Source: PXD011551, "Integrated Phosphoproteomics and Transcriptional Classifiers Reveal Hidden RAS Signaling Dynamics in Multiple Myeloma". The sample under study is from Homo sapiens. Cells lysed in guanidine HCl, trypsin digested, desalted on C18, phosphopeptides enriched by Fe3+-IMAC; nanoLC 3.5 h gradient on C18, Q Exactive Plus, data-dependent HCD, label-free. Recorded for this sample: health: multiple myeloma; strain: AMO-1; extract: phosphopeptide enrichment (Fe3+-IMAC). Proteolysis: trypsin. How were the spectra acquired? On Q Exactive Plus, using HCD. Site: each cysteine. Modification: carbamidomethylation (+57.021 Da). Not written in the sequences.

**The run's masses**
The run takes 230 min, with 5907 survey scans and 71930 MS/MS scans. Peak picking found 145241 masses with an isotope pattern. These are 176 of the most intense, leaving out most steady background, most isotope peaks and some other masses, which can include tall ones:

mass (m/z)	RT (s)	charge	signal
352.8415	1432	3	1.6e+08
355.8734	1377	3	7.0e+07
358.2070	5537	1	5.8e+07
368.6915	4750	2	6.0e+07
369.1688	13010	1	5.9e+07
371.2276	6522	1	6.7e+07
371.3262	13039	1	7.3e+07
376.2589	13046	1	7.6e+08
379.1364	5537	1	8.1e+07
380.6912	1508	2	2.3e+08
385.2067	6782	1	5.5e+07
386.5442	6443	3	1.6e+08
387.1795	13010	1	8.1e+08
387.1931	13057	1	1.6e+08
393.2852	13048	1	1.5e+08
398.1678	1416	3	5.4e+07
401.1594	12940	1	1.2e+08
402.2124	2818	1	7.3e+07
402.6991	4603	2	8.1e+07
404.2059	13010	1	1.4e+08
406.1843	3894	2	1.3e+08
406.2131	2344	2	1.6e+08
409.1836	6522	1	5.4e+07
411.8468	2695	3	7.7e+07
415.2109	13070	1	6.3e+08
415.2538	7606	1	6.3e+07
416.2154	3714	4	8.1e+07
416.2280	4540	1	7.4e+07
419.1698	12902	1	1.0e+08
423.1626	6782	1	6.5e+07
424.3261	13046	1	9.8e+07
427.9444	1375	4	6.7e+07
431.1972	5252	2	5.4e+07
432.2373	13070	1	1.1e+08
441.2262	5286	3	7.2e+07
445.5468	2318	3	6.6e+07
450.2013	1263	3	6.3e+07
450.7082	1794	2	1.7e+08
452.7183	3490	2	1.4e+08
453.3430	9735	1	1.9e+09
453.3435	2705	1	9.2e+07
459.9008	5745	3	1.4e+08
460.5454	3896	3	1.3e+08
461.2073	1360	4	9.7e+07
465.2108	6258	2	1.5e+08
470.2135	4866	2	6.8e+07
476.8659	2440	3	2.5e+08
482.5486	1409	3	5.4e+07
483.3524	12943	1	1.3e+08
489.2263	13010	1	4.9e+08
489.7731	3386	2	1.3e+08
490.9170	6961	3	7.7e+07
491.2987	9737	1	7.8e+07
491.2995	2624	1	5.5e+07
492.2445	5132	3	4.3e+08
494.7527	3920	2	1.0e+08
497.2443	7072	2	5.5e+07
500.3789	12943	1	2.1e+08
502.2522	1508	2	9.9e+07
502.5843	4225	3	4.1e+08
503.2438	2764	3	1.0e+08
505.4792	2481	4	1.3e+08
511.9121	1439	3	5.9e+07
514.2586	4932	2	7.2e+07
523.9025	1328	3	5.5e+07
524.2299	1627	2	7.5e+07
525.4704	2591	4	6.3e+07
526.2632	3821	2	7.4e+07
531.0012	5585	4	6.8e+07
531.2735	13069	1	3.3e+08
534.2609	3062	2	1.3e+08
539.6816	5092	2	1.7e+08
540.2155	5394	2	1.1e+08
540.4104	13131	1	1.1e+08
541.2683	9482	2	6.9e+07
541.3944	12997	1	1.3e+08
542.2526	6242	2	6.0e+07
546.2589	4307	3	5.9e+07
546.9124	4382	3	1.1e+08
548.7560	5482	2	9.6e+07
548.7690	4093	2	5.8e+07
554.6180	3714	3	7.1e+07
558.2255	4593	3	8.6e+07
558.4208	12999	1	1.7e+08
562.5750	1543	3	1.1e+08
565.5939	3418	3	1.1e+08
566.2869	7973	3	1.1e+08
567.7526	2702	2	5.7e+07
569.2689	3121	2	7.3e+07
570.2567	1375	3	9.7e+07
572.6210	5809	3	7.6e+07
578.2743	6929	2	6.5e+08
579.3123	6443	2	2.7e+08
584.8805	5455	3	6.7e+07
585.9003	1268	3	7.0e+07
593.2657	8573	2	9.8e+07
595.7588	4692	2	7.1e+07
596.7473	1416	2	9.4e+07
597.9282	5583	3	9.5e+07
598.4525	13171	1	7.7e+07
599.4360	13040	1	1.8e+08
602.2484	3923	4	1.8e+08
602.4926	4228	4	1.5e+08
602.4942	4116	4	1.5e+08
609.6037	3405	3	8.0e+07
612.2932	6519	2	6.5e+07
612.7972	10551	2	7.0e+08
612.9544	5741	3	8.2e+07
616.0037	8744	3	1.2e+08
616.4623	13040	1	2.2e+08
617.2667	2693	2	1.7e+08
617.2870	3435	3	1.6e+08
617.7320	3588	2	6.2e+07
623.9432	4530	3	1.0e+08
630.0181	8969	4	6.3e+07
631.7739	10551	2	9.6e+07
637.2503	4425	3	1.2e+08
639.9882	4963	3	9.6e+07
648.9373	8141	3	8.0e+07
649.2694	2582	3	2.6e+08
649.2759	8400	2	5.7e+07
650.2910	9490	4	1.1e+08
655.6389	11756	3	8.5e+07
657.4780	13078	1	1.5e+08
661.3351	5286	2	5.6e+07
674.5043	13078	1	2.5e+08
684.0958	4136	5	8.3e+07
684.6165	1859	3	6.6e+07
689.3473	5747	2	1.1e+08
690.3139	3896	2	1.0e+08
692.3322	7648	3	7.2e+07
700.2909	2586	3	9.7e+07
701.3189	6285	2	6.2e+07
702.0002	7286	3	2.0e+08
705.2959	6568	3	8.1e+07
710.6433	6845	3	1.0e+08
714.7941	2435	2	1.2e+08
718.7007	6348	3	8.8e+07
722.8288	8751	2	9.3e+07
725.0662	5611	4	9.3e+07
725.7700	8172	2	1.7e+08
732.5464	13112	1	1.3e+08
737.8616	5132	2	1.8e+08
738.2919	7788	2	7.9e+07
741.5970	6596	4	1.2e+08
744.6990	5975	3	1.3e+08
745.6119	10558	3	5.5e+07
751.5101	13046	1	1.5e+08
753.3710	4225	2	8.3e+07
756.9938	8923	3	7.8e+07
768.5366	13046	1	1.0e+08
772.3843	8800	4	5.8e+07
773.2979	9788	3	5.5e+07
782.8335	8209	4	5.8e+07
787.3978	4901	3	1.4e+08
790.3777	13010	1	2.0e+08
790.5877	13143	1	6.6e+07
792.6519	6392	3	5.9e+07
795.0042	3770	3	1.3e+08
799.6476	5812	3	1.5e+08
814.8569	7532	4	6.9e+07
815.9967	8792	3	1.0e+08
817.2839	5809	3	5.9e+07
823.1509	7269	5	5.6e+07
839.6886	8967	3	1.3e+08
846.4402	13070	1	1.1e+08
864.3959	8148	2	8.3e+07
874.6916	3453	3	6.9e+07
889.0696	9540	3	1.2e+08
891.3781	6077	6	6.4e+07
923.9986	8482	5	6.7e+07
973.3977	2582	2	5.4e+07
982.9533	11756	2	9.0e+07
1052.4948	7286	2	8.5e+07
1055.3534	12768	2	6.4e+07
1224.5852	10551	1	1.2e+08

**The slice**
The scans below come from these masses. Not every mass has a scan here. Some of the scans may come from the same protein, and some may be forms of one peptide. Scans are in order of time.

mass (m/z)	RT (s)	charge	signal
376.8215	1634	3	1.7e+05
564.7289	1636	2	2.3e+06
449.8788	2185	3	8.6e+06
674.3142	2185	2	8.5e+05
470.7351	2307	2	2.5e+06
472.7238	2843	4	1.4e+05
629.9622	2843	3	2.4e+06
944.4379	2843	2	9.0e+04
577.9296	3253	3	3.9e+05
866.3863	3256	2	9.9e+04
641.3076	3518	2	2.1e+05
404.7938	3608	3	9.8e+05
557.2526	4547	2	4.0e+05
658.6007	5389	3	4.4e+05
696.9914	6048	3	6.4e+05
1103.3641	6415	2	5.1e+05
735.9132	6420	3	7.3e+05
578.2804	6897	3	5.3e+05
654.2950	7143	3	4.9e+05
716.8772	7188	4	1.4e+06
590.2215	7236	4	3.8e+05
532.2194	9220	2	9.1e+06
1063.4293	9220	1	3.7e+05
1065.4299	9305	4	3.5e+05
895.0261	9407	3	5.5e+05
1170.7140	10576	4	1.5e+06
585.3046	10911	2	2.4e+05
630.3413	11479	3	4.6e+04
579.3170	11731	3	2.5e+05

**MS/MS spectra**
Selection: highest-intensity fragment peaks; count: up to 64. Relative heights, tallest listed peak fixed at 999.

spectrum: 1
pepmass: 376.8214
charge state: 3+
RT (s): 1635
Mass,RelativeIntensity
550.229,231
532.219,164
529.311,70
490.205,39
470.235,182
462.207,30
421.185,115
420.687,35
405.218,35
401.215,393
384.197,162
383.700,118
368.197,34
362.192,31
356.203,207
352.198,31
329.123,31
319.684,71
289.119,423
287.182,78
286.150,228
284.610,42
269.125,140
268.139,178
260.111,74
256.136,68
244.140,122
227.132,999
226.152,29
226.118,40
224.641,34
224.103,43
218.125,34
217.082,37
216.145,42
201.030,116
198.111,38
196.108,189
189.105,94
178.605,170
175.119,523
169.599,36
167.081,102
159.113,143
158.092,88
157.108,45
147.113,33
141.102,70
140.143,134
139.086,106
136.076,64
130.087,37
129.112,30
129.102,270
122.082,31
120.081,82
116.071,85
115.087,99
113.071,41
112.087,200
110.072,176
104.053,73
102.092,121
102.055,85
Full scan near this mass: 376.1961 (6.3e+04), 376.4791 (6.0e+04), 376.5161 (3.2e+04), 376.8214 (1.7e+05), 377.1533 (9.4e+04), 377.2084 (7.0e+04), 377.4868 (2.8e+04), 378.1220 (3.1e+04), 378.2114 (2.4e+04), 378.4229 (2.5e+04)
What each peak is: 421.19 -> y3+, 550.23 -> y4+, 244.14 -> b2+, 158.09 -> b3++, 532.22 -> y4-H2O+, 384.20 -> b4-H3PO4+, 383.70 -> b7-H3PO4++, 129.11 -> a1+, 216.15 -> a2+, 287.18 -> a3+, 102.06 -> immonium E, 104.05 -> immonium M, 112.09 -> immonium R-NH3
Interpretation: RSAS[Phospho]PERMD, probability 0.98
From: Serine/arginine-rich splicing factor 7 (SRSF7, Q16629)

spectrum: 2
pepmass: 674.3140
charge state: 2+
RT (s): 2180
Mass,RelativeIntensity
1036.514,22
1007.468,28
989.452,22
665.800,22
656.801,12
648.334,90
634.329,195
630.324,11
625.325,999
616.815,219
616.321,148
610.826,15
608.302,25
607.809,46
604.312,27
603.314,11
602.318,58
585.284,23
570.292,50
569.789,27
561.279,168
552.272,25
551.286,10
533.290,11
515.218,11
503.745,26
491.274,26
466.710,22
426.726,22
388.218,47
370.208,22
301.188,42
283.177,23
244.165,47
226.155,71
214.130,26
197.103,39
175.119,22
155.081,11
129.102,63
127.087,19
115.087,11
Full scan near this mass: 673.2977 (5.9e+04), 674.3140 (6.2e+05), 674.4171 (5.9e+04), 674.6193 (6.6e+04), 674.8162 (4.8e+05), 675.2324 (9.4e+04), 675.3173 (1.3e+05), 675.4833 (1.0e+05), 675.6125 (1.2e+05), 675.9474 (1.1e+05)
What each peak is: 244.17 -> y2+, 301.19 -> y3+, 388.22 -> y4+, 551.29 -> y5+, 648.33 -> y6+, 214.13 -> b2+, 533.29 -> b4+, 129.10 -> y1-H2O+, 226.16 -> y2-H2O+, 283.18 -> y3-H2O+, 370.21 -> y4-H2O+, 630.32 -> y6-H2O+, 1036.51 -> y9-H3PO4+, 197.10 -> b2-NH3+, 602.32 -> b5-H3PO4+, 515.22 -> b8-H2O++, 503.75 -> b9-H3PO4++, 552.27 -> b10-H3PO4++, 625.33 -> precursor-H3PO4++, 665.80 -> precursor-NH3++, 127.09 -> internal-GP-CO, 155.08 -> internal-GP
Interpretation: GRYRS[Phospho]PYSGPK, probability 0.99
From: RNA-binding protein 39 (RBM39, Q14498)

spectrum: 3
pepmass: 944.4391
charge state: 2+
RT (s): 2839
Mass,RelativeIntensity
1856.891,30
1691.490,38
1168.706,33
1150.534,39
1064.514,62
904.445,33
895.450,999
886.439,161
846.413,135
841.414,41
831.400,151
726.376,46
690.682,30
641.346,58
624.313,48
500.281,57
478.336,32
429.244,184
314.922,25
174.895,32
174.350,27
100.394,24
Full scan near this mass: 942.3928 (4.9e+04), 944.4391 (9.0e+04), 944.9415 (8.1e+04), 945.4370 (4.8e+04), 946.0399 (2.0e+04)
What each peak is: 429.24 -> y4+, 500.28 -> y5+, 726.38 -> y7+, 641.35 -> b5+, 624.31 -> b5-NH3+, 1064.51 -> b10-H3PO4+, 895.45 -> precursor-H3PO4++
Interpretation: RRVNDAEPGS[Phospho]PEAPQGK, probability 0.90
From: ATP-dependent RNA helicase DDX51 (DDX51, Q8N8A6)

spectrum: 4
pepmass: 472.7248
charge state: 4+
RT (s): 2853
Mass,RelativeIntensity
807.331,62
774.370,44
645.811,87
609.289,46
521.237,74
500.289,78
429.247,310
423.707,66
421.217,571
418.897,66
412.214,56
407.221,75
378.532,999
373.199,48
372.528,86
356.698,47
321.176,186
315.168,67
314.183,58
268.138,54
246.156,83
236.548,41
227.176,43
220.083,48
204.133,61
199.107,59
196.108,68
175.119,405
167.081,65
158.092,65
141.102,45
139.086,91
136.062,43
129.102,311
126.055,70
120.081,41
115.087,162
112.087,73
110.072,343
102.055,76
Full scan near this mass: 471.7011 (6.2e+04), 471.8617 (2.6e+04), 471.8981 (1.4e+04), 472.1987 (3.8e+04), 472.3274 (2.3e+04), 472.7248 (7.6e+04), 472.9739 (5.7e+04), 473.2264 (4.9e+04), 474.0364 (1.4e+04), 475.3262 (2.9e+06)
What each peak is: 204.13 -> y2+, 429.25 -> y4+, 500.29 -> y5+, 315.17 -> y6++, 321.18 -> b5++, 356.70 -> b6++, 421.22 -> b7++, 129.10 -> y1-H2O+, 314.18 -> y3-H2O+, 412.21 -> y4-NH3+, 645.81 -> b12-H3PO4++, 102.06 -> immonium E, 112.09 -> immonium R-NH3
Interpretation: RRVNDAEPGS[Phospho]PEAPQGK, probability 0.90
From: ATP-dependent RNA helicase DDX51 (DDX51, Q8N8A6)

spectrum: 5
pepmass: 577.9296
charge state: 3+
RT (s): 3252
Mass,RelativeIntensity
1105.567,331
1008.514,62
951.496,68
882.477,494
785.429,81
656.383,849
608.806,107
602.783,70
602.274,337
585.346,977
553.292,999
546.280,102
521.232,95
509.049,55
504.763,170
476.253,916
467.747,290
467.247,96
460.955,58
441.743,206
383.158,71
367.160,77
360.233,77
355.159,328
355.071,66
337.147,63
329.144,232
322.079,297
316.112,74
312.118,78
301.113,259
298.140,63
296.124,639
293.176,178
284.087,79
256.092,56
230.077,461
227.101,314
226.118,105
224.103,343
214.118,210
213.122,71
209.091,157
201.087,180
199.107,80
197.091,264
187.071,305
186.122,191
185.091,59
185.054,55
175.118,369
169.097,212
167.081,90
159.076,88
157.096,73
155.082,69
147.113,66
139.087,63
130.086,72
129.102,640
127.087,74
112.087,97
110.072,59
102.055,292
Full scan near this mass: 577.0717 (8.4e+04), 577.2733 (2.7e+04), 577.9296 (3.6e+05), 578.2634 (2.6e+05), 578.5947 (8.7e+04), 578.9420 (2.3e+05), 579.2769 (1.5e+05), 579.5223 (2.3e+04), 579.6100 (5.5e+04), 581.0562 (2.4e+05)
What each peak is: 175.12 -> y1+, 360.23 -> y3+, 585.35 -> y5+, 293.18 -> y5++, 656.38 -> y6+, 785.43 -> y7+, 882.48 -> y8+, 441.74 -> y8++, 602.27 -> y11++, 214.12 -> b2+, 329.14 -> b3+, 951.50 -> y9-H3PO4+, 476.25 -> y9-H3PO4++, 1008.51 -> y10-H3PO4+, 504.76 -> y10-H3PO4++, 1105.57 -> y11-H3PO4+, 553.29 -> y11-H3PO4++, 197.09 -> b2-NH3+, 312.12 -> b3-NH3+, 383.16 -> b4-NH3+, 186.12 -> a2+, 127.09 -> internal-PG-CO, 155.08 -> internal-PG, 159.08 -> internal-DA-CO, 169.10 -> internal-AP, 187.07 -> internal-DA, 199.11 -> internal-EP-CO, 201.09 -> internal-AE, 209.09 -> internal-EP-H2O, 226.12 -> internal-PQ, 227.10 -> internal-EP, 230.08 -> internal-ND, 298.14 -> internal-AEP, 301.11 -> internal-NDA, 316.11 -> internal-DAE, 322.08 -> internal-PGS[Phospho], 355.16 -> internal-AEPG, 102.06 -> immonium E, 112.09 -> immonium R-NH3
Interpretation: VNDAEPGS[Phospho]PEAPQGKR, probability 0.99
From: ATP-dependent RNA helicase DDX51 (DDX51, Q8N8A6)

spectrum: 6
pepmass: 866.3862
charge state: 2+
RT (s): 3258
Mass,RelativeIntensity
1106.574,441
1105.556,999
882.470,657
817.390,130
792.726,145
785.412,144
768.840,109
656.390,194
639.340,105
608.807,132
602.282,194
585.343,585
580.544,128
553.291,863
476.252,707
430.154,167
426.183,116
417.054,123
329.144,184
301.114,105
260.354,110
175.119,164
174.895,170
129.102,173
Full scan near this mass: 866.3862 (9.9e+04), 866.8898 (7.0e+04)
Same neutral mass as scan 5, in a different charge state and at about the same time. The peaks in common include that scan's b3+, y1+, y5+, y6+, y7+, y8+ and y11++.
What each peak is: 175.12 -> y1+, 585.34 -> y5+, 656.39 -> y6+, 785.41 -> y7+, 882.47 -> y8+, 602.28 -> y11++, 329.14 -> b3+, 476.25 -> y9-H3PO4++, 1105.56 -> y11-H3PO4+, 553.29 -> y11-H3PO4++, 817.39 -> precursor-H3PO4++, 301.11 -> internal-NDA, 430.15 -> internal-NDAE
Interpretation: VNDAEPGS[Phospho]PEAPQGKR, probability 0.99
From: ATP-dependent RNA helicase DDX51 (DDX51, Q8N8A6)

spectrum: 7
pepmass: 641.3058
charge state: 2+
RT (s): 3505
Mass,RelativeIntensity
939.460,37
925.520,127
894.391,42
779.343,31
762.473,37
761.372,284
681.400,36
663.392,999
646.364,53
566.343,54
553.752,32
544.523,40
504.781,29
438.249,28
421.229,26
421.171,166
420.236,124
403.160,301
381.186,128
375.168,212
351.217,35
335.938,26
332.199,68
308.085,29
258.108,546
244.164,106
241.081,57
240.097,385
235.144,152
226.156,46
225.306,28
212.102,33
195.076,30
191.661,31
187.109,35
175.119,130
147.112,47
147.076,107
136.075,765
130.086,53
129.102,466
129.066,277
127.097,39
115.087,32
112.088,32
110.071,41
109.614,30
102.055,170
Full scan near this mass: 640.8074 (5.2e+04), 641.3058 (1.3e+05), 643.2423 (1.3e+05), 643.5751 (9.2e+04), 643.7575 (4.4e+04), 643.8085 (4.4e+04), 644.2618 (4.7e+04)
What each peak is: nothing assigned
Interpretation: unknown

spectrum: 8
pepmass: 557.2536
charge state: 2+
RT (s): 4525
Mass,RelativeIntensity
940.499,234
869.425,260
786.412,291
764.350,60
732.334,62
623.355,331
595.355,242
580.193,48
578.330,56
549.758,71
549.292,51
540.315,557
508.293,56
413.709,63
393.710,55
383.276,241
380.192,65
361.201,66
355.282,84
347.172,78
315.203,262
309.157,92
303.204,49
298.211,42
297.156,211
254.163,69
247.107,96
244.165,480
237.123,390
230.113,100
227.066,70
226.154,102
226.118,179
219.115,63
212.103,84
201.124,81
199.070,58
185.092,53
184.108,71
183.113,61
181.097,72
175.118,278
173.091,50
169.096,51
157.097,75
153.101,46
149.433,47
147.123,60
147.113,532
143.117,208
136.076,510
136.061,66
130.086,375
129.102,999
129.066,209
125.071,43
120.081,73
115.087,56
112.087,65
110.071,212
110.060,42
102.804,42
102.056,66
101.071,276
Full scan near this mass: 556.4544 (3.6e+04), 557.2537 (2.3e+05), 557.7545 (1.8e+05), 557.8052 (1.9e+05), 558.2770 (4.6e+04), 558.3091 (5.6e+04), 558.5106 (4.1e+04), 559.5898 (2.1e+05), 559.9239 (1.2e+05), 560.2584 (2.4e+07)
What each peak is: 147.11 -> y1+, 244.17 -> y2+, 315.20 -> y3+, 540.32 -> y5+, 129.07 -> b2+, 230.11 -> b3+, 129.10 -> y1-H2O+, 130.09 -> y1-NH3+, 226.15 -> y2-H2O+, 623.36 -> y6-H3PO4+, 786.41 -> y7-H3PO4+, 393.71 -> y7-H3PO4++, 212.10 -> b3-H2O+, 869.43 -> b9-H3PO4+, 101.07 -> a2+, 169.10 -> internal-AP, 173.09 -> internal-AT, 226.12 -> internal-PQ, 297.16 -> internal-PQA, 136.08 -> immonium Y
Interpretation: GATYT[Phospho]PQAPK, probability 0.99
From: Pleckstrin homology domain-containing family O member 1 (PLEKHO1, Q53GL0)

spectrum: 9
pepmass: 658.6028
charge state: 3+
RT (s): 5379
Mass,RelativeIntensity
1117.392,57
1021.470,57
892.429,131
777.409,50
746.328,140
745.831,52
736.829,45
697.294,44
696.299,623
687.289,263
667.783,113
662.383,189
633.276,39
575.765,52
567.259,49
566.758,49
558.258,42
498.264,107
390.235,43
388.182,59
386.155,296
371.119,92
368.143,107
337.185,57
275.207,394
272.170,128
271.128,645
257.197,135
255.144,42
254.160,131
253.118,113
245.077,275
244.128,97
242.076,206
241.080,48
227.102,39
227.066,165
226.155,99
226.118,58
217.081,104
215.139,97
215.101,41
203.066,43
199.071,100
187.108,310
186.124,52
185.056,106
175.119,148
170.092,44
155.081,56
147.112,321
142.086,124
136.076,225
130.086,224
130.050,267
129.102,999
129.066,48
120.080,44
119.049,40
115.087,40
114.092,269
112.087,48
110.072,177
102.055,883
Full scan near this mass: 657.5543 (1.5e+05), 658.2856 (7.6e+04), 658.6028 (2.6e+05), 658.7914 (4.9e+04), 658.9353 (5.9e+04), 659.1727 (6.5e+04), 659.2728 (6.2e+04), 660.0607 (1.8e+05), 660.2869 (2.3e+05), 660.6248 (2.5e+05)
What each peak is: nothing assigned
Interpretation: unknown

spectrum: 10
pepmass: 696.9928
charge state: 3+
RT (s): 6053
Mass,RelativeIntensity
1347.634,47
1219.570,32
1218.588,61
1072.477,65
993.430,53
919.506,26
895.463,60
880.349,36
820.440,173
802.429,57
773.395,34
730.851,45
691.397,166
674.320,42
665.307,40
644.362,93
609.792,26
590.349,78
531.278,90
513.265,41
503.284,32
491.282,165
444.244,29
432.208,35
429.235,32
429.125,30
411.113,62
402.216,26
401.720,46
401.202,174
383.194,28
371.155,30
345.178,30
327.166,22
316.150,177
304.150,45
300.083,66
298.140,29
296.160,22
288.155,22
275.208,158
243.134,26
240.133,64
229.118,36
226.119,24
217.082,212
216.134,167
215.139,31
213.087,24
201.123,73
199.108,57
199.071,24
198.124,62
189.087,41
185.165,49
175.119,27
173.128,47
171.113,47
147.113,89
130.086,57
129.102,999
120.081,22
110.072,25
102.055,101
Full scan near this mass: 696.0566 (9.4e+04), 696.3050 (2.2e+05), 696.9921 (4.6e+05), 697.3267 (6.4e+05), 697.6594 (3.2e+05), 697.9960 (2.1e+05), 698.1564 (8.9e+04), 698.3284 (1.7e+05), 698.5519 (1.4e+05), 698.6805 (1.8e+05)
What each peak is: 147.11 -> y1+, 275.21 -> y2+, 491.28 -> y4+, 590.35 -> y5+, 691.40 -> y6+, 820.44 -> y7+, 919.51 -> y8+, 216.13 -> b2+, 432.21 -> b4+, 531.28 -> b5+, 644.36 -> b6+, 129.10 -> y1-H2O+, 130.09 -> y1-NH3+, 802.43 -> y7-H2O+, 401.72 -> y7-H2O++, 1218.59 -> y11-H3PO4+, 609.79 -> y11-H3PO4++, 1347.63 -> y12-H3PO4+, 674.32 -> y12-H3PO4++, 730.85 -> y13-H3PO4++, 198.12 -> b2-H2O+, 199.11 -> b2-NH3+, 513.27 -> b5-H2O+, 1072.48 -> b10-H3PO4+, 503.28 -> a5+, 288.16 -> internal-TVS, 298.14 -> internal-SEV-H2O, 316.15 -> internal-SEV, 327.17 -> internal-KSE-H2O, 345.18 -> internal-KSE, 429.24 -> internal-SEVI, 444.24 -> internal-KSEV, 102.06 -> immonium E
Interpretation: SKSEVIEDS[Phospho]DVETVSEKK, probability 0.95
From: N-acetyltransferase ESCO2 (ESCO2, Q56NI9)

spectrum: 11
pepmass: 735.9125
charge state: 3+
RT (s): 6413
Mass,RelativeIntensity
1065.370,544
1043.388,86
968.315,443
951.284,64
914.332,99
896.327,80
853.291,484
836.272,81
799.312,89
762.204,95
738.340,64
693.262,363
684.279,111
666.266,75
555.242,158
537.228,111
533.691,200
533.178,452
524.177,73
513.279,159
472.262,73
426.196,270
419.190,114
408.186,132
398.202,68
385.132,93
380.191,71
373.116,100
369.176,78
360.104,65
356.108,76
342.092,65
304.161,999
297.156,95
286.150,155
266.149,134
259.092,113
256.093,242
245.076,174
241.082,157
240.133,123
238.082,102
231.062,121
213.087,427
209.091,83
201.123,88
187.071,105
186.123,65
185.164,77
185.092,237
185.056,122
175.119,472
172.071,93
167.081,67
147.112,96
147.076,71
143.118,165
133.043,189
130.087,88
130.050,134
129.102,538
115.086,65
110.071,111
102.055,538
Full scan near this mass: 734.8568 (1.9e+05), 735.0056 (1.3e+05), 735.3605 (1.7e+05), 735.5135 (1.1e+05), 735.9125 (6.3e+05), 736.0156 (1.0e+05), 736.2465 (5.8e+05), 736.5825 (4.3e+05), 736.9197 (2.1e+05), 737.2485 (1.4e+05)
What each peak is: 175.12 -> y1+, 304.16 -> y2+, 419.19 -> y3+, 693.26 -> y5+, 853.29 -> y6+, 968.32 -> y7+, 1065.37 -> y8+, 524.18 -> b5+, 286.15 -> y2-H2O+, 836.27 -> y6-NH3+, 951.28 -> y7-NH3+, 240.13 -> b3-H3PO4+, 297.16 -> b4-H3PO4+, 426.20 -> b5-H3PO4+, 555.24 -> b6-H3PO4+, 684.28 -> b7-H3PO4+, 799.31 -> b8-H3PO4+, 914.33 -> b9-H3PO4+, 1043.39 -> b10-H3PO4+, 143.12 -> a2+, 185.09 -> internal-PD-CO, 187.07 -> internal-GE, 213.09 -> internal-PD, 231.06 -> internal-DD, 241.08 -> internal-EE-H2O, 245.08 -> internal-ED, 259.09 -> internal-EE, 342.09 -> internal-EDD-H2O, 360.10 -> internal-EDD, 373.12 -> internal-PDC, 102.06 -> immonium E, 133.04 -> immonium C(cam)
Interpretation: GLS[Phospho]GEEEDDEPDCCNDER, probability 0.99
From: Putative ATP-dependent RNA helicase DHX57 (DHX57, Q6P158)

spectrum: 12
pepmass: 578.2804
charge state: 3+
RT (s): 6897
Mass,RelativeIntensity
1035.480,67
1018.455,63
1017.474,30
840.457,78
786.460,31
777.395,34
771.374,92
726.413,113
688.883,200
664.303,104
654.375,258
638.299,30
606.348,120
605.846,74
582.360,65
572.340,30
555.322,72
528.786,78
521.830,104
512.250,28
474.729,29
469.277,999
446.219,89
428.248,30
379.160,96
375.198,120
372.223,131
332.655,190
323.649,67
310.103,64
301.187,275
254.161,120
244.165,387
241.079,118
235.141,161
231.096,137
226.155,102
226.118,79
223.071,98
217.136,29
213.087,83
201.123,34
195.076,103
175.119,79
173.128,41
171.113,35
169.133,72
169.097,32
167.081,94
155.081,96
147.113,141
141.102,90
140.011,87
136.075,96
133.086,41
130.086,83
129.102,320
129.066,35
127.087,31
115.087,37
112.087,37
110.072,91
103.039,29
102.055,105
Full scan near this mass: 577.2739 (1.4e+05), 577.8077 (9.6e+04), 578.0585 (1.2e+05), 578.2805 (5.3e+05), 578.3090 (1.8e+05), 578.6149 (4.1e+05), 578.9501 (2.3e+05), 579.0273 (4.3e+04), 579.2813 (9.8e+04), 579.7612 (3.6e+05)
What each peak is: 147.11 -> y1+, 244.17 -> y2+, 301.19 -> y3+, 372.22 -> y4+, 469.28 -> y5+, 235.14 -> y5++, 582.36 -> y6+, 726.41 -> y8+, 840.46 -> y9+, 555.32 -> y11++, 605.85 -> y12++, 654.38 -> y13++, 129.10 -> y1-H2O+, 130.09 -> y1-NH3+, 226.16 -> y2-H2O+, 688.88 -> y14-H3PO4++, 241.08 -> b2-H2O+, 102.06 -> a1+, 231.10 -> a2+, 127.09 -> internal-GP-CO, 129.07 -> internal-AG, 141.10 -> internal-PA-CO, 155.08 -> internal-GP, 169.10 -> internal-PA, 173.13 -> internal-SI-CO, 201.12 -> internal-SI, 226.12 -> internal-PAG, 112.09 -> immonium R-NH3
Interpretation: EES[Phospho]PTRINGSIPAGPK, probability 0.99
From: NAD-dependent protein deacylase sirtuin-6 (SIRT6, Q8N6T7)

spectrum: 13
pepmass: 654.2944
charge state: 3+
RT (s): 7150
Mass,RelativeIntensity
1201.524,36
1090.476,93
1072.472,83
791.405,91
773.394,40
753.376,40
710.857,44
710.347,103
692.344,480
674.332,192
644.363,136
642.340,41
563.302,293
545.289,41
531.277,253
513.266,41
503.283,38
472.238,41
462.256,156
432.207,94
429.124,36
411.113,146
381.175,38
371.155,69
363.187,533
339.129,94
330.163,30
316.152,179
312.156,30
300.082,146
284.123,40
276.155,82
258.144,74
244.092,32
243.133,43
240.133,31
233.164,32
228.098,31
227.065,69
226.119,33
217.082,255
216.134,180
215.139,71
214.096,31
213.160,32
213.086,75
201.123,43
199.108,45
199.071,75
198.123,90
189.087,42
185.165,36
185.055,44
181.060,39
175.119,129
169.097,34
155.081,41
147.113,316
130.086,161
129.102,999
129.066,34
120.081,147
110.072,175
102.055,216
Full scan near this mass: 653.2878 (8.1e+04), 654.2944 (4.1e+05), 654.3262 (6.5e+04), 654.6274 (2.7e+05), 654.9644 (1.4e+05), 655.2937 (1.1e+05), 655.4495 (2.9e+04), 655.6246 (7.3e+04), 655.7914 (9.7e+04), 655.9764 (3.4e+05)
Compared with scan 10, this peptide measures about 128.10 Da lighter. Shared peaks include scan 10's b2+, b4+, b5+, b6+ and y1+. Moved by the same mass: that scan's y4+ to 363.19 (y3+ here), y5+ to 462.26 (y4+ here), y6+ to 563.30 (y5+ here), y7+ to 692.34 (y6+ here), y8+ to 791.41 (y7+ here).
What each peak is: 147.11 -> y1+, 276.16 -> y2+, 363.19 -> y3+, 462.26 -> y4+, 563.30 -> y5+, 692.34 -> y6+, 791.41 -> y7+, 216.13 -> b2+, 432.21 -> b4+, 531.28 -> b5+, 644.36 -> b6+, 129.10 -> y1-H2O+, 130.09 -> y1-NH3+, 258.14 -> y2-H2O+, 545.29 -> y5-H2O+, 674.33 -> y6-H2O+, 198.12 -> b2-H2O+, 199.11 -> b2-NH3+, 513.27 -> b5-H2O+, 1072.47 -> b10-H3PO4+, 503.28 -> a5+, 185.17 -> internal-VI-CO, 189.09 -> internal-SE-CO, 199.07 -> internal-SE-H2O, 201.12 -> internal-TV, 213.16 -> internal-VI, 215.14 -> internal-IE-CO, 217.08 -> internal-SE, 243.13 -> internal-IE, 312.16 -> internal-VET-H2O, 316.15 -> internal-SEV, 330.16 -> internal-VET, 102.06 -> immonium E
Interpretation: SKSEVIEDS[Phospho]DVETVSEK, probability 0.99
From: N-acetyltransferase ESCO2 (ESCO2, Q56NI9)

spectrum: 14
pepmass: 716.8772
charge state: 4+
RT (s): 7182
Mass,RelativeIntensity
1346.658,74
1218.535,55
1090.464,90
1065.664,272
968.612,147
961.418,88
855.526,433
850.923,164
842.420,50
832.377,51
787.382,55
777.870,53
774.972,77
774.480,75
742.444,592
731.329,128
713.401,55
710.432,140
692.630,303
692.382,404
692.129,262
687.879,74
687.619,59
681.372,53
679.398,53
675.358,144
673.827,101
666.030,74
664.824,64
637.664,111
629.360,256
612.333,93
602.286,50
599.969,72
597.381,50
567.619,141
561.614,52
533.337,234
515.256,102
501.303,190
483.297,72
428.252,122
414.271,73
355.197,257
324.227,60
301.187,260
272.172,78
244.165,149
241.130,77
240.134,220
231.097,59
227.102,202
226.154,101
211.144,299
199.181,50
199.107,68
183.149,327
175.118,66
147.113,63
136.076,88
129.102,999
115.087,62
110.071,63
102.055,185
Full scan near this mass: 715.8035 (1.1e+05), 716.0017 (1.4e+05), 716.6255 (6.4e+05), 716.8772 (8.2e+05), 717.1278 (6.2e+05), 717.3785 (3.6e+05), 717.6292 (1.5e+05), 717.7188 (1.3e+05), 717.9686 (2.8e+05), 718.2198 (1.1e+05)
What each peak is: 147.11 -> y1+, 244.17 -> y2+, 301.19 -> y3+, 414.27 -> y4+, 501.30 -> y5+, 629.36 -> y6+, 742.44 -> y7+, 855.53 -> y8+, 968.61 -> y9+, 1065.66 -> y10+, 533.34 -> y10++, 597.38 -> y11++, 710.43 -> y13++, 774.48 -> y14++, 129.10 -> y1-H2O+, 226.15 -> y2-H2O+, 483.30 -> y5-H2O+, 612.33 -> y6-NH3+, 241.13 -> b2-NH3+, 515.26 -> b5-H3PO4+, 602.29 -> b6-H3PO4+, 731.33 -> b7-H3PO4+, 832.38 -> b8-H3PO4+, 961.42 -> b9-H3PO4+, 1090.46 -> b10-H3PO4+, 1346.66 -> b12-H3PO4+, 673.83 -> b12-H3PO4++, 850.92 -> b15-H3PO4++, 692.13 -> precursor-H3PO4++++, 183.15 -> internal-PL-CO, 199.11 -> internal-PE-CO, 211.14 -> internal-PL, 227.10 -> internal-PE, 231.10 -> internal-ET, 324.23 -> internal-PLI, 355.20 -> internal-KPE, 102.06 -> immonium E, 692.38 -> precursor-H3PO4++++ iso1, 692.63 -> precursor-H3PO4++++ iso2
Interpretation: TRTSS[Phospho]SETEEKKPEKPLILQSLGPK selected as M+1, probability 0.25; else TRTS[Phospho]SSETEEKKPEKPLILQSLGPK selected as M+1, probability 0.25; else TRTSSS[Phospho]ETEEKKPEKPLILQSLGPK selected as M+1, probability 0.15; else T[Phospho]RTSSSETEEKKPEKPLILQSLGPK selected as M+1, probability 0.10
These differ only in where the modification sits.
From: CD2-associated protein (CD2AP, Q9Y5K6)

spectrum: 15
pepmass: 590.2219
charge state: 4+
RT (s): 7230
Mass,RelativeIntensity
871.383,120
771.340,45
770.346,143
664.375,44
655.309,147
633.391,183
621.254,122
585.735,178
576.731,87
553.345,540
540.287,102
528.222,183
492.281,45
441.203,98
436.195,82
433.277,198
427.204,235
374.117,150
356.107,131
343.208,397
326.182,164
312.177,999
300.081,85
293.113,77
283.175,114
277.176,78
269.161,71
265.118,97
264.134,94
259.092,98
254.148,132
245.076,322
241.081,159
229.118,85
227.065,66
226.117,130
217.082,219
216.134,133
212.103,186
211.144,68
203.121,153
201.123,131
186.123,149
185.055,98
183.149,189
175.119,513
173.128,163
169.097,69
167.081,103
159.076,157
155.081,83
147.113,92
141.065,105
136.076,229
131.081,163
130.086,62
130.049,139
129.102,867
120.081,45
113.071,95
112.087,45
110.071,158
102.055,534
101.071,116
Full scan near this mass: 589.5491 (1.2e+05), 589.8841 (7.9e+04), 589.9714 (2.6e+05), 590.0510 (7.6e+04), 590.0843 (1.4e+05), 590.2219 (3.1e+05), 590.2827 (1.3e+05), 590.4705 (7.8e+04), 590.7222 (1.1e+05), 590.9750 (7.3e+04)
What each peak is: 175.12 -> y1+, 312.18 -> y2+, 427.20 -> y3+, 540.29 -> y4+, 655.31 -> y5+, 770.35 -> y6+, 871.38 -> y7+, 436.20 -> y7++, 159.08 -> b2+, 528.22 -> y9-H3PO4++, 585.74 -> y10-H3PO4++, 621.25 -> y11-H3PO4++, 141.07 -> b2-H2O+, 254.15 -> b3-H2O+, 131.08 -> a2+, 356.11 -> internal-DEE-H2O, 374.12 -> internal-DEE, 102.06 -> immonium E, 110.07 -> immonium H, 112.09 -> immonium R-NH3
Interpretation: GTLDEEDEEADS[Phospho]DTDDIDHR selected as M+1, probability 0.98
From: GPN-loop GTPase 1 (GPN1, Q9HCN4)

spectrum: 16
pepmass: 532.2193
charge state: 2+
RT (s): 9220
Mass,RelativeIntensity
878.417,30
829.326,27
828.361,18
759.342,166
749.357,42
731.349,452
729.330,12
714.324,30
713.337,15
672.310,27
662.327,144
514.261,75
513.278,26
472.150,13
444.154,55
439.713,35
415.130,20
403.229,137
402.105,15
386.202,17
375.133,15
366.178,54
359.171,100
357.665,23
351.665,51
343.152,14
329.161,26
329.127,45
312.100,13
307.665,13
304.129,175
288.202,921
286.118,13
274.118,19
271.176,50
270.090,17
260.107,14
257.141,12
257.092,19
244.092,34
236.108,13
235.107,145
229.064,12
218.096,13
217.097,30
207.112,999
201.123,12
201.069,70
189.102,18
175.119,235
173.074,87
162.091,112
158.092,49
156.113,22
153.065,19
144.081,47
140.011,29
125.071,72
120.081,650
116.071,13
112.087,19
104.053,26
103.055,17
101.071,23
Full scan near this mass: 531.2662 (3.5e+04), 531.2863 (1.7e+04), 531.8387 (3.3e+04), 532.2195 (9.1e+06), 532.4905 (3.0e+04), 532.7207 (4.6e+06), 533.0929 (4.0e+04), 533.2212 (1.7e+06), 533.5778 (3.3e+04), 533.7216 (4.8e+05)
What each peak is: 175.12 -> y1+, 288.20 -> y2+, 403.23 -> y3+, 662.33 -> y5+, 829.33 -> y6+, 235.11 -> b2+, 402.11 -> b3+, 158.09 -> y1-NH3+, 271.18 -> y2-NH3+, 386.20 -> y3-NH3+, 513.28 -> y4-H2O+, 514.26 -> y4-NH3+, 257.14 -> y4-H2O++, 731.35 -> y6-H3PO4+, 366.18 -> y6-H3PO4++, 878.42 -> y7-H3PO4+, 439.71 -> y7-H3PO4++, 217.10 -> b2-H2O+, 304.13 -> b3-H3PO4+, 207.11 -> a2+, 244.09 -> internal-QD, 260.11 -> internal-MQ, 375.13 -> internal-MQD, 101.07 -> immonium Q, 104.05 -> immonium M, 112.09 -> immonium R-NH3, 120.08 -> immonium F, 236.11 -> b2+ iso1
Interpretation: SFS[Phospho]MQDLR, probability 0.99
From: Receptor expression-enhancing protein 4 (REEP4, Q9H6H4)

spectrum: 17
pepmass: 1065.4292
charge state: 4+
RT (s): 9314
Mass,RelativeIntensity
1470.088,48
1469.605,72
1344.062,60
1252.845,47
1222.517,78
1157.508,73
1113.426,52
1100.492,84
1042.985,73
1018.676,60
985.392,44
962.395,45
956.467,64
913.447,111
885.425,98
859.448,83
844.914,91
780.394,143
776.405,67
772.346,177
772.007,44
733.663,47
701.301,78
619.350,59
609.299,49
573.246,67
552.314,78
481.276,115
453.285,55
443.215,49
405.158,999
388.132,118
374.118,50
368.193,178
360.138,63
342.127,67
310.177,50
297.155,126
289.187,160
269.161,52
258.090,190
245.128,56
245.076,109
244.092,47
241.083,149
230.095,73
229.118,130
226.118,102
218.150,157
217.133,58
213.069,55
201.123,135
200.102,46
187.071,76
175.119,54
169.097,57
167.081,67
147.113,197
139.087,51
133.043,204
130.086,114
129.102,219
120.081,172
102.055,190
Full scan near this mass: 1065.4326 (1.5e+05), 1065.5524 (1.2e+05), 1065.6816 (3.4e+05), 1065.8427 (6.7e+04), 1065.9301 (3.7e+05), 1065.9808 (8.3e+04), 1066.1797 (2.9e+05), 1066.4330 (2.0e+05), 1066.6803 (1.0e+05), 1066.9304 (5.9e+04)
What each peak is: nothing assigned
Interpretation: no peptide assigned

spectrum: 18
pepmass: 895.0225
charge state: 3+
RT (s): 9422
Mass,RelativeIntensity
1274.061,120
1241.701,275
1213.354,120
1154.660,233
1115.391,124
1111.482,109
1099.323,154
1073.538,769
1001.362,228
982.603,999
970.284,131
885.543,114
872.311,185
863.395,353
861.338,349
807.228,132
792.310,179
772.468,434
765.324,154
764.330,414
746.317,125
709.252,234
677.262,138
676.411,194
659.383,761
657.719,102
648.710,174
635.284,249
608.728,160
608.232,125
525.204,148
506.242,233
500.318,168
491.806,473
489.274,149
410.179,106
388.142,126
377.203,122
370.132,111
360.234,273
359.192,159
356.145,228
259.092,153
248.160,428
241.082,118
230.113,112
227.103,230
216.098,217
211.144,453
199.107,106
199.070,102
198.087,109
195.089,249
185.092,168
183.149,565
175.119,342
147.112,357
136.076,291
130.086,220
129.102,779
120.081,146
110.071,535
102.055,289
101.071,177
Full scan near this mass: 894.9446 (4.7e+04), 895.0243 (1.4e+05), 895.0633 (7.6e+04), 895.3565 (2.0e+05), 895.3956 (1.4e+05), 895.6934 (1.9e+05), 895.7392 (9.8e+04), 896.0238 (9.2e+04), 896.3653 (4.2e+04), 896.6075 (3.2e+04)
What each peak is: 147.11 -> y1+, 248.16 -> y2+, 377.20 -> y3+, 506.24 -> y4+, 764.33 -> y6+, 863.40 -> y7+, 1073.54 -> y9+, 635.28 -> b6+, 1115.39 -> b10+, 129.10 -> y1-H2O+, 130.09 -> y1-NH3+, 359.19 -> y3-H2O+, 746.32 -> y6-H2O+, 356.15 -> internal-PEE, 608.23 -> internal-PEEHD, 101.07 -> immonium Q, 102.06 -> immonium E, 110.07 -> immonium H
Interpretation: AAPEEHDS[Phospho]PTEAS[Phospho]QPIVEEEETK, probability 0.80; else AAPEEHDS[Phospho]PT[Phospho]EASQPIVEEEETK, probability 0.10
These differ only in where the modification sits.
From: Probable ATP-dependent RNA helicase DDX47 (DDX47, Q9H0S4)

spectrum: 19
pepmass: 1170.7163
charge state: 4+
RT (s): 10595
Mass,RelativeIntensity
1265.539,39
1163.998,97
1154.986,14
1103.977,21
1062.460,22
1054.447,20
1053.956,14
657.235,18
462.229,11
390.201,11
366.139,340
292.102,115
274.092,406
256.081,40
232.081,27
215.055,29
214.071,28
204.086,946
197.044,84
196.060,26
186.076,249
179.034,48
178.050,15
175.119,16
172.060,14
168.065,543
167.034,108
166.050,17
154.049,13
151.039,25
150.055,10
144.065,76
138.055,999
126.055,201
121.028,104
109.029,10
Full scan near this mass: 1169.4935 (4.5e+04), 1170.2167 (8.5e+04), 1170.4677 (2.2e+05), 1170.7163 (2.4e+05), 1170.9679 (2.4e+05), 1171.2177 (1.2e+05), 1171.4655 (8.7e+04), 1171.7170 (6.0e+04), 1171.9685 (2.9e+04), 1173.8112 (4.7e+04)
What each peak is: nothing assigned
Interpretation: unidentified

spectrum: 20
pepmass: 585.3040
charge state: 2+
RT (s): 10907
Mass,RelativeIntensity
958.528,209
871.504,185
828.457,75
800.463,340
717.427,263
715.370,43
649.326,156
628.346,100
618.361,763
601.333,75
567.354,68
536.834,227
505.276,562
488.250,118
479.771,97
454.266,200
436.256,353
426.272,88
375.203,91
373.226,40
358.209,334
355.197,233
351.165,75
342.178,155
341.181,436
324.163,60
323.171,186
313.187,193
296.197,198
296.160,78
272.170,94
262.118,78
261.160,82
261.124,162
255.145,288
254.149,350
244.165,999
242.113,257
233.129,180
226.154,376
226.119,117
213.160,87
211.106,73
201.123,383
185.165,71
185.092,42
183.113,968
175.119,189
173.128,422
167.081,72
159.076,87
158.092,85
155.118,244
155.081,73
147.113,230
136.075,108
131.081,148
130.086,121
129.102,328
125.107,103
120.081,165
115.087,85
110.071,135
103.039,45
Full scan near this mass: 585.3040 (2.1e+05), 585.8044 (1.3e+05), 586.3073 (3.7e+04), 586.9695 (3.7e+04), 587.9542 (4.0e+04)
What each peak is: 147.11 -> y1+, 244.17 -> y2+, 358.21 -> y3+, 505.28 -> y4+, 618.36 -> y5+, 717.43 -> y6+, 201.12 -> b2+, 129.10 -> y1-H2O+, 130.09 -> y1-NH3+, 226.15 -> y2-H2O+, 341.18 -> y3-NH3+, 488.25 -> y4-NH3+, 601.33 -> y5-NH3+, 800.46 -> y7-H3PO4+, 871.50 -> y8-H3PO4+, 436.26 -> y8-H3PO4++, 958.53 -> y9-H3PO4+, 479.77 -> y9-H3PO4++, 183.11 -> b2-H2O+, 254.15 -> b3-H2O+, 355.20 -> b4-H3PO4+, 454.27 -> b5-H3PO4+, 567.35 -> b6-H3PO4+, 828.46 -> b8-H3PO4+, 173.13 -> a2+, 131.08 -> internal-SA-CO, 159.08 -> internal-SA, 185.17 -> internal-VI-CO, 213.16 -> internal-VI, 261.16 -> internal-IF, 262.12 -> internal-FN, 375.20 -> internal-IFN, 120.08 -> immonium F
Interpretation: LSAT[Phospho]VIFNPK, probability 0.99
From: Lateral signaling target protein 2 homolog (ZFYVE28, Q9HCC9)

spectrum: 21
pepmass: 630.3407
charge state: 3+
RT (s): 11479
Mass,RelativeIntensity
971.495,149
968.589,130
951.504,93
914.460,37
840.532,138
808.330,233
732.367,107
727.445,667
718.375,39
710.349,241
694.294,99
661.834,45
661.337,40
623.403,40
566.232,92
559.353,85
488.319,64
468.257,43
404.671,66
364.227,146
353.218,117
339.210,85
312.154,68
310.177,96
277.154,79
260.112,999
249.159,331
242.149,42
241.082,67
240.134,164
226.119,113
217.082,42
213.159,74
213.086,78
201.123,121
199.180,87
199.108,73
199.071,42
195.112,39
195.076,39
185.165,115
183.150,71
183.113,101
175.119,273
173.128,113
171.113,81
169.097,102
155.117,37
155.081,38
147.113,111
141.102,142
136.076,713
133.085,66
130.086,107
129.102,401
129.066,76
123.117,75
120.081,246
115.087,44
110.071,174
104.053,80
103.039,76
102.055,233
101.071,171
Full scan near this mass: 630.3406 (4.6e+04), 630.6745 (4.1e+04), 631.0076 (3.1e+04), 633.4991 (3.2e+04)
What each peak is: 175.12 -> y1+, 488.32 -> y4+, 559.35 -> y5+, 727.45 -> y7+, 364.23 -> y7++, 840.53 -> y8+, 968.59 -> y9+, 566.23 -> b4+, 694.29 -> b5+, 808.33 -> b6+, 404.67 -> b6++, 339.21 -> b3-H3PO4+, 468.26 -> b4-H3PO4+, 951.50 -> b8-H3PO4+, 240.13 -> internal-PAA, 353.22 -> internal-LPAA, 101.07 -> immonium Q, 102.06 -> immonium E
Interpretation: RS[Phospho]LEQNIQLPAALLSR, probability 0.99
From: DNA replication licensing factor MCM7 (MCM7, P33993)

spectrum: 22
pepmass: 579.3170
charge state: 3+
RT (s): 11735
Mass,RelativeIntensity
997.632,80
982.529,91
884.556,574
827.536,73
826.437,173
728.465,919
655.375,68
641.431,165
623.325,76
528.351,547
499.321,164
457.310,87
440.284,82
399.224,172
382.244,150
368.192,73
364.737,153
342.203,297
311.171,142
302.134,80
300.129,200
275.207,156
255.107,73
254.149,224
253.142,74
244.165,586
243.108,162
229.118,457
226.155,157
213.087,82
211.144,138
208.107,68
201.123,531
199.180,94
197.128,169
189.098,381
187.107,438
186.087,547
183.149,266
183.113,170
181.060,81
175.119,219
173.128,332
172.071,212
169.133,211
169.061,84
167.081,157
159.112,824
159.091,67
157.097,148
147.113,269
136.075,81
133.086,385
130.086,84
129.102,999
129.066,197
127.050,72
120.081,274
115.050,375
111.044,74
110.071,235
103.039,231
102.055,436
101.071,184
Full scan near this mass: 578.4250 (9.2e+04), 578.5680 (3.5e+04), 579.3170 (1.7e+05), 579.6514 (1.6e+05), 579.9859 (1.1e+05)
What each peak is: 147.11 -> y1+, 275.21 -> y2+, 826.44 -> y7+, 982.53 -> y9+, 115.05 -> b2+, 172.07 -> b3+, 300.13 -> b4+, 129.10 -> y1-H2O+, 130.09 -> y1-NH3+, 457.31 -> y4-H3PO4+, 528.35 -> y5-H3PO4+, 641.43 -> y6-H3PO4+, 728.47 -> y7-H3PO4+, 364.74 -> y7-H3PO4++, 827.54 -> y8-H3PO4+, 884.56 -> y9-H3PO4+, 997.63 -> y10-H3PO4+, 499.32 -> y10-H3PO4++, 243.11 -> internal-GGQ, 342.20 -> internal-LDL, 399.22 -> internal-DLLG, 101.07 -> immonium Q
Interpretation: GGGQLDLLGVSLAS[Phospho]LKK, probability 0.99
From: Chromosome transmission fidelity protein 18 homolog (CHTF18, Q8WVB6)

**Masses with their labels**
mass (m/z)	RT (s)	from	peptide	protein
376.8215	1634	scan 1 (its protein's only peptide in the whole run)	RSAS[Phospho]PERMD	SRSF7 (rests on one peptide)
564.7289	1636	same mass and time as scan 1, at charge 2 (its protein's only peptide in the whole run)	RSAS[Phospho]PERMD	SRSF7 (rests on one peptide)
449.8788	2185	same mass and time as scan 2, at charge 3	GRYRS[Phospho]PYSGPK	RBM39
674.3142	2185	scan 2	GRYRS[Phospho]PYSGPK	RBM39
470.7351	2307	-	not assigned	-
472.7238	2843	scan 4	RRVNDAEPGS[Phospho]PEAPQGK	DDX51
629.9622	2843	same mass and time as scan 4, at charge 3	RRVNDAEPGS[Phospho]PEAPQGK	DDX51
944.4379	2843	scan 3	RRVNDAEPGS[Phospho]PEAPQGK	DDX51
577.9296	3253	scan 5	VNDAEPGS[Phospho]PEAPQGKR	DDX51
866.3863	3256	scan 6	VNDAEPGS[Phospho]PEAPQGKR	DDX51
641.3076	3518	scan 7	not assigned	-
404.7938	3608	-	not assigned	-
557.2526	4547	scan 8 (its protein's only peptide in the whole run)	GATYT[Phospho]PQAPK	PLEKHO1 (rests on one peptide)
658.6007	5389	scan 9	not assigned	-
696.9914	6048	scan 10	SKSEVIEDS[Phospho]DVETVSEKK	ESCO2
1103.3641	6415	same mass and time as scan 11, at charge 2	GLS[Phospho]GEEEDDEPDCCNDER	DHX57
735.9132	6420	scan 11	GLS[Phospho]GEEEDDEPDCCNDER	DHX57
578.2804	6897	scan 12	EES[Phospho]PTRINGSIPAGPK	SIRT6
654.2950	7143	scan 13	SKSEVIEDS[Phospho]DVETVSEK	ESCO2
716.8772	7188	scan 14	TRTSS[Phospho]SETEEKKPEKPLILQSLGPK selected as M+1 (site uncertain)	CD2AP
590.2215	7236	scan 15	GTLDEEDEEADS[Phospho]DTDDIDHR selected as M+1	GPN1
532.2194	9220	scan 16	SFS[Phospho]MQDLR	REEP4
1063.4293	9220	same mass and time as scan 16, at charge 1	SFS[Phospho]MQDLR	REEP4
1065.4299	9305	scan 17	not assigned	-
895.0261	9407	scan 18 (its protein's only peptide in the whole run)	AAPEEHDS[Phospho]PTEAS[Phospho]QPIVEEEETK (site uncertain)	DDX47 (rests on one peptide)
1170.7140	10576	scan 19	not assigned	-
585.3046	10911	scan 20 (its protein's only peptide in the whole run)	LSAT[Phospho]VIFNPK	ZFYVE28 (rests on one peptide)
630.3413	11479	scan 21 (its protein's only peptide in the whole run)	RS[Phospho]LEQNIQLPAALLSR	MCM7 (rests on one peptide)
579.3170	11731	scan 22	GGGQLDLLGVSLAS[Phospho]LKK	CHTF18

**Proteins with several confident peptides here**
- Scans 3, 4, 5 and 6: 2 peptides of ATP-dependent RNA helicase DDX51 (DDX51, Q8N8A6). These scans cover residues 74-91 of its 666 residues.
- Scans 10 and 13: 2 peptides of N-acetyltransferase ESCO2 (ESCO2, Q56NI9). These scans cover residues 236-253 of its 601 residues.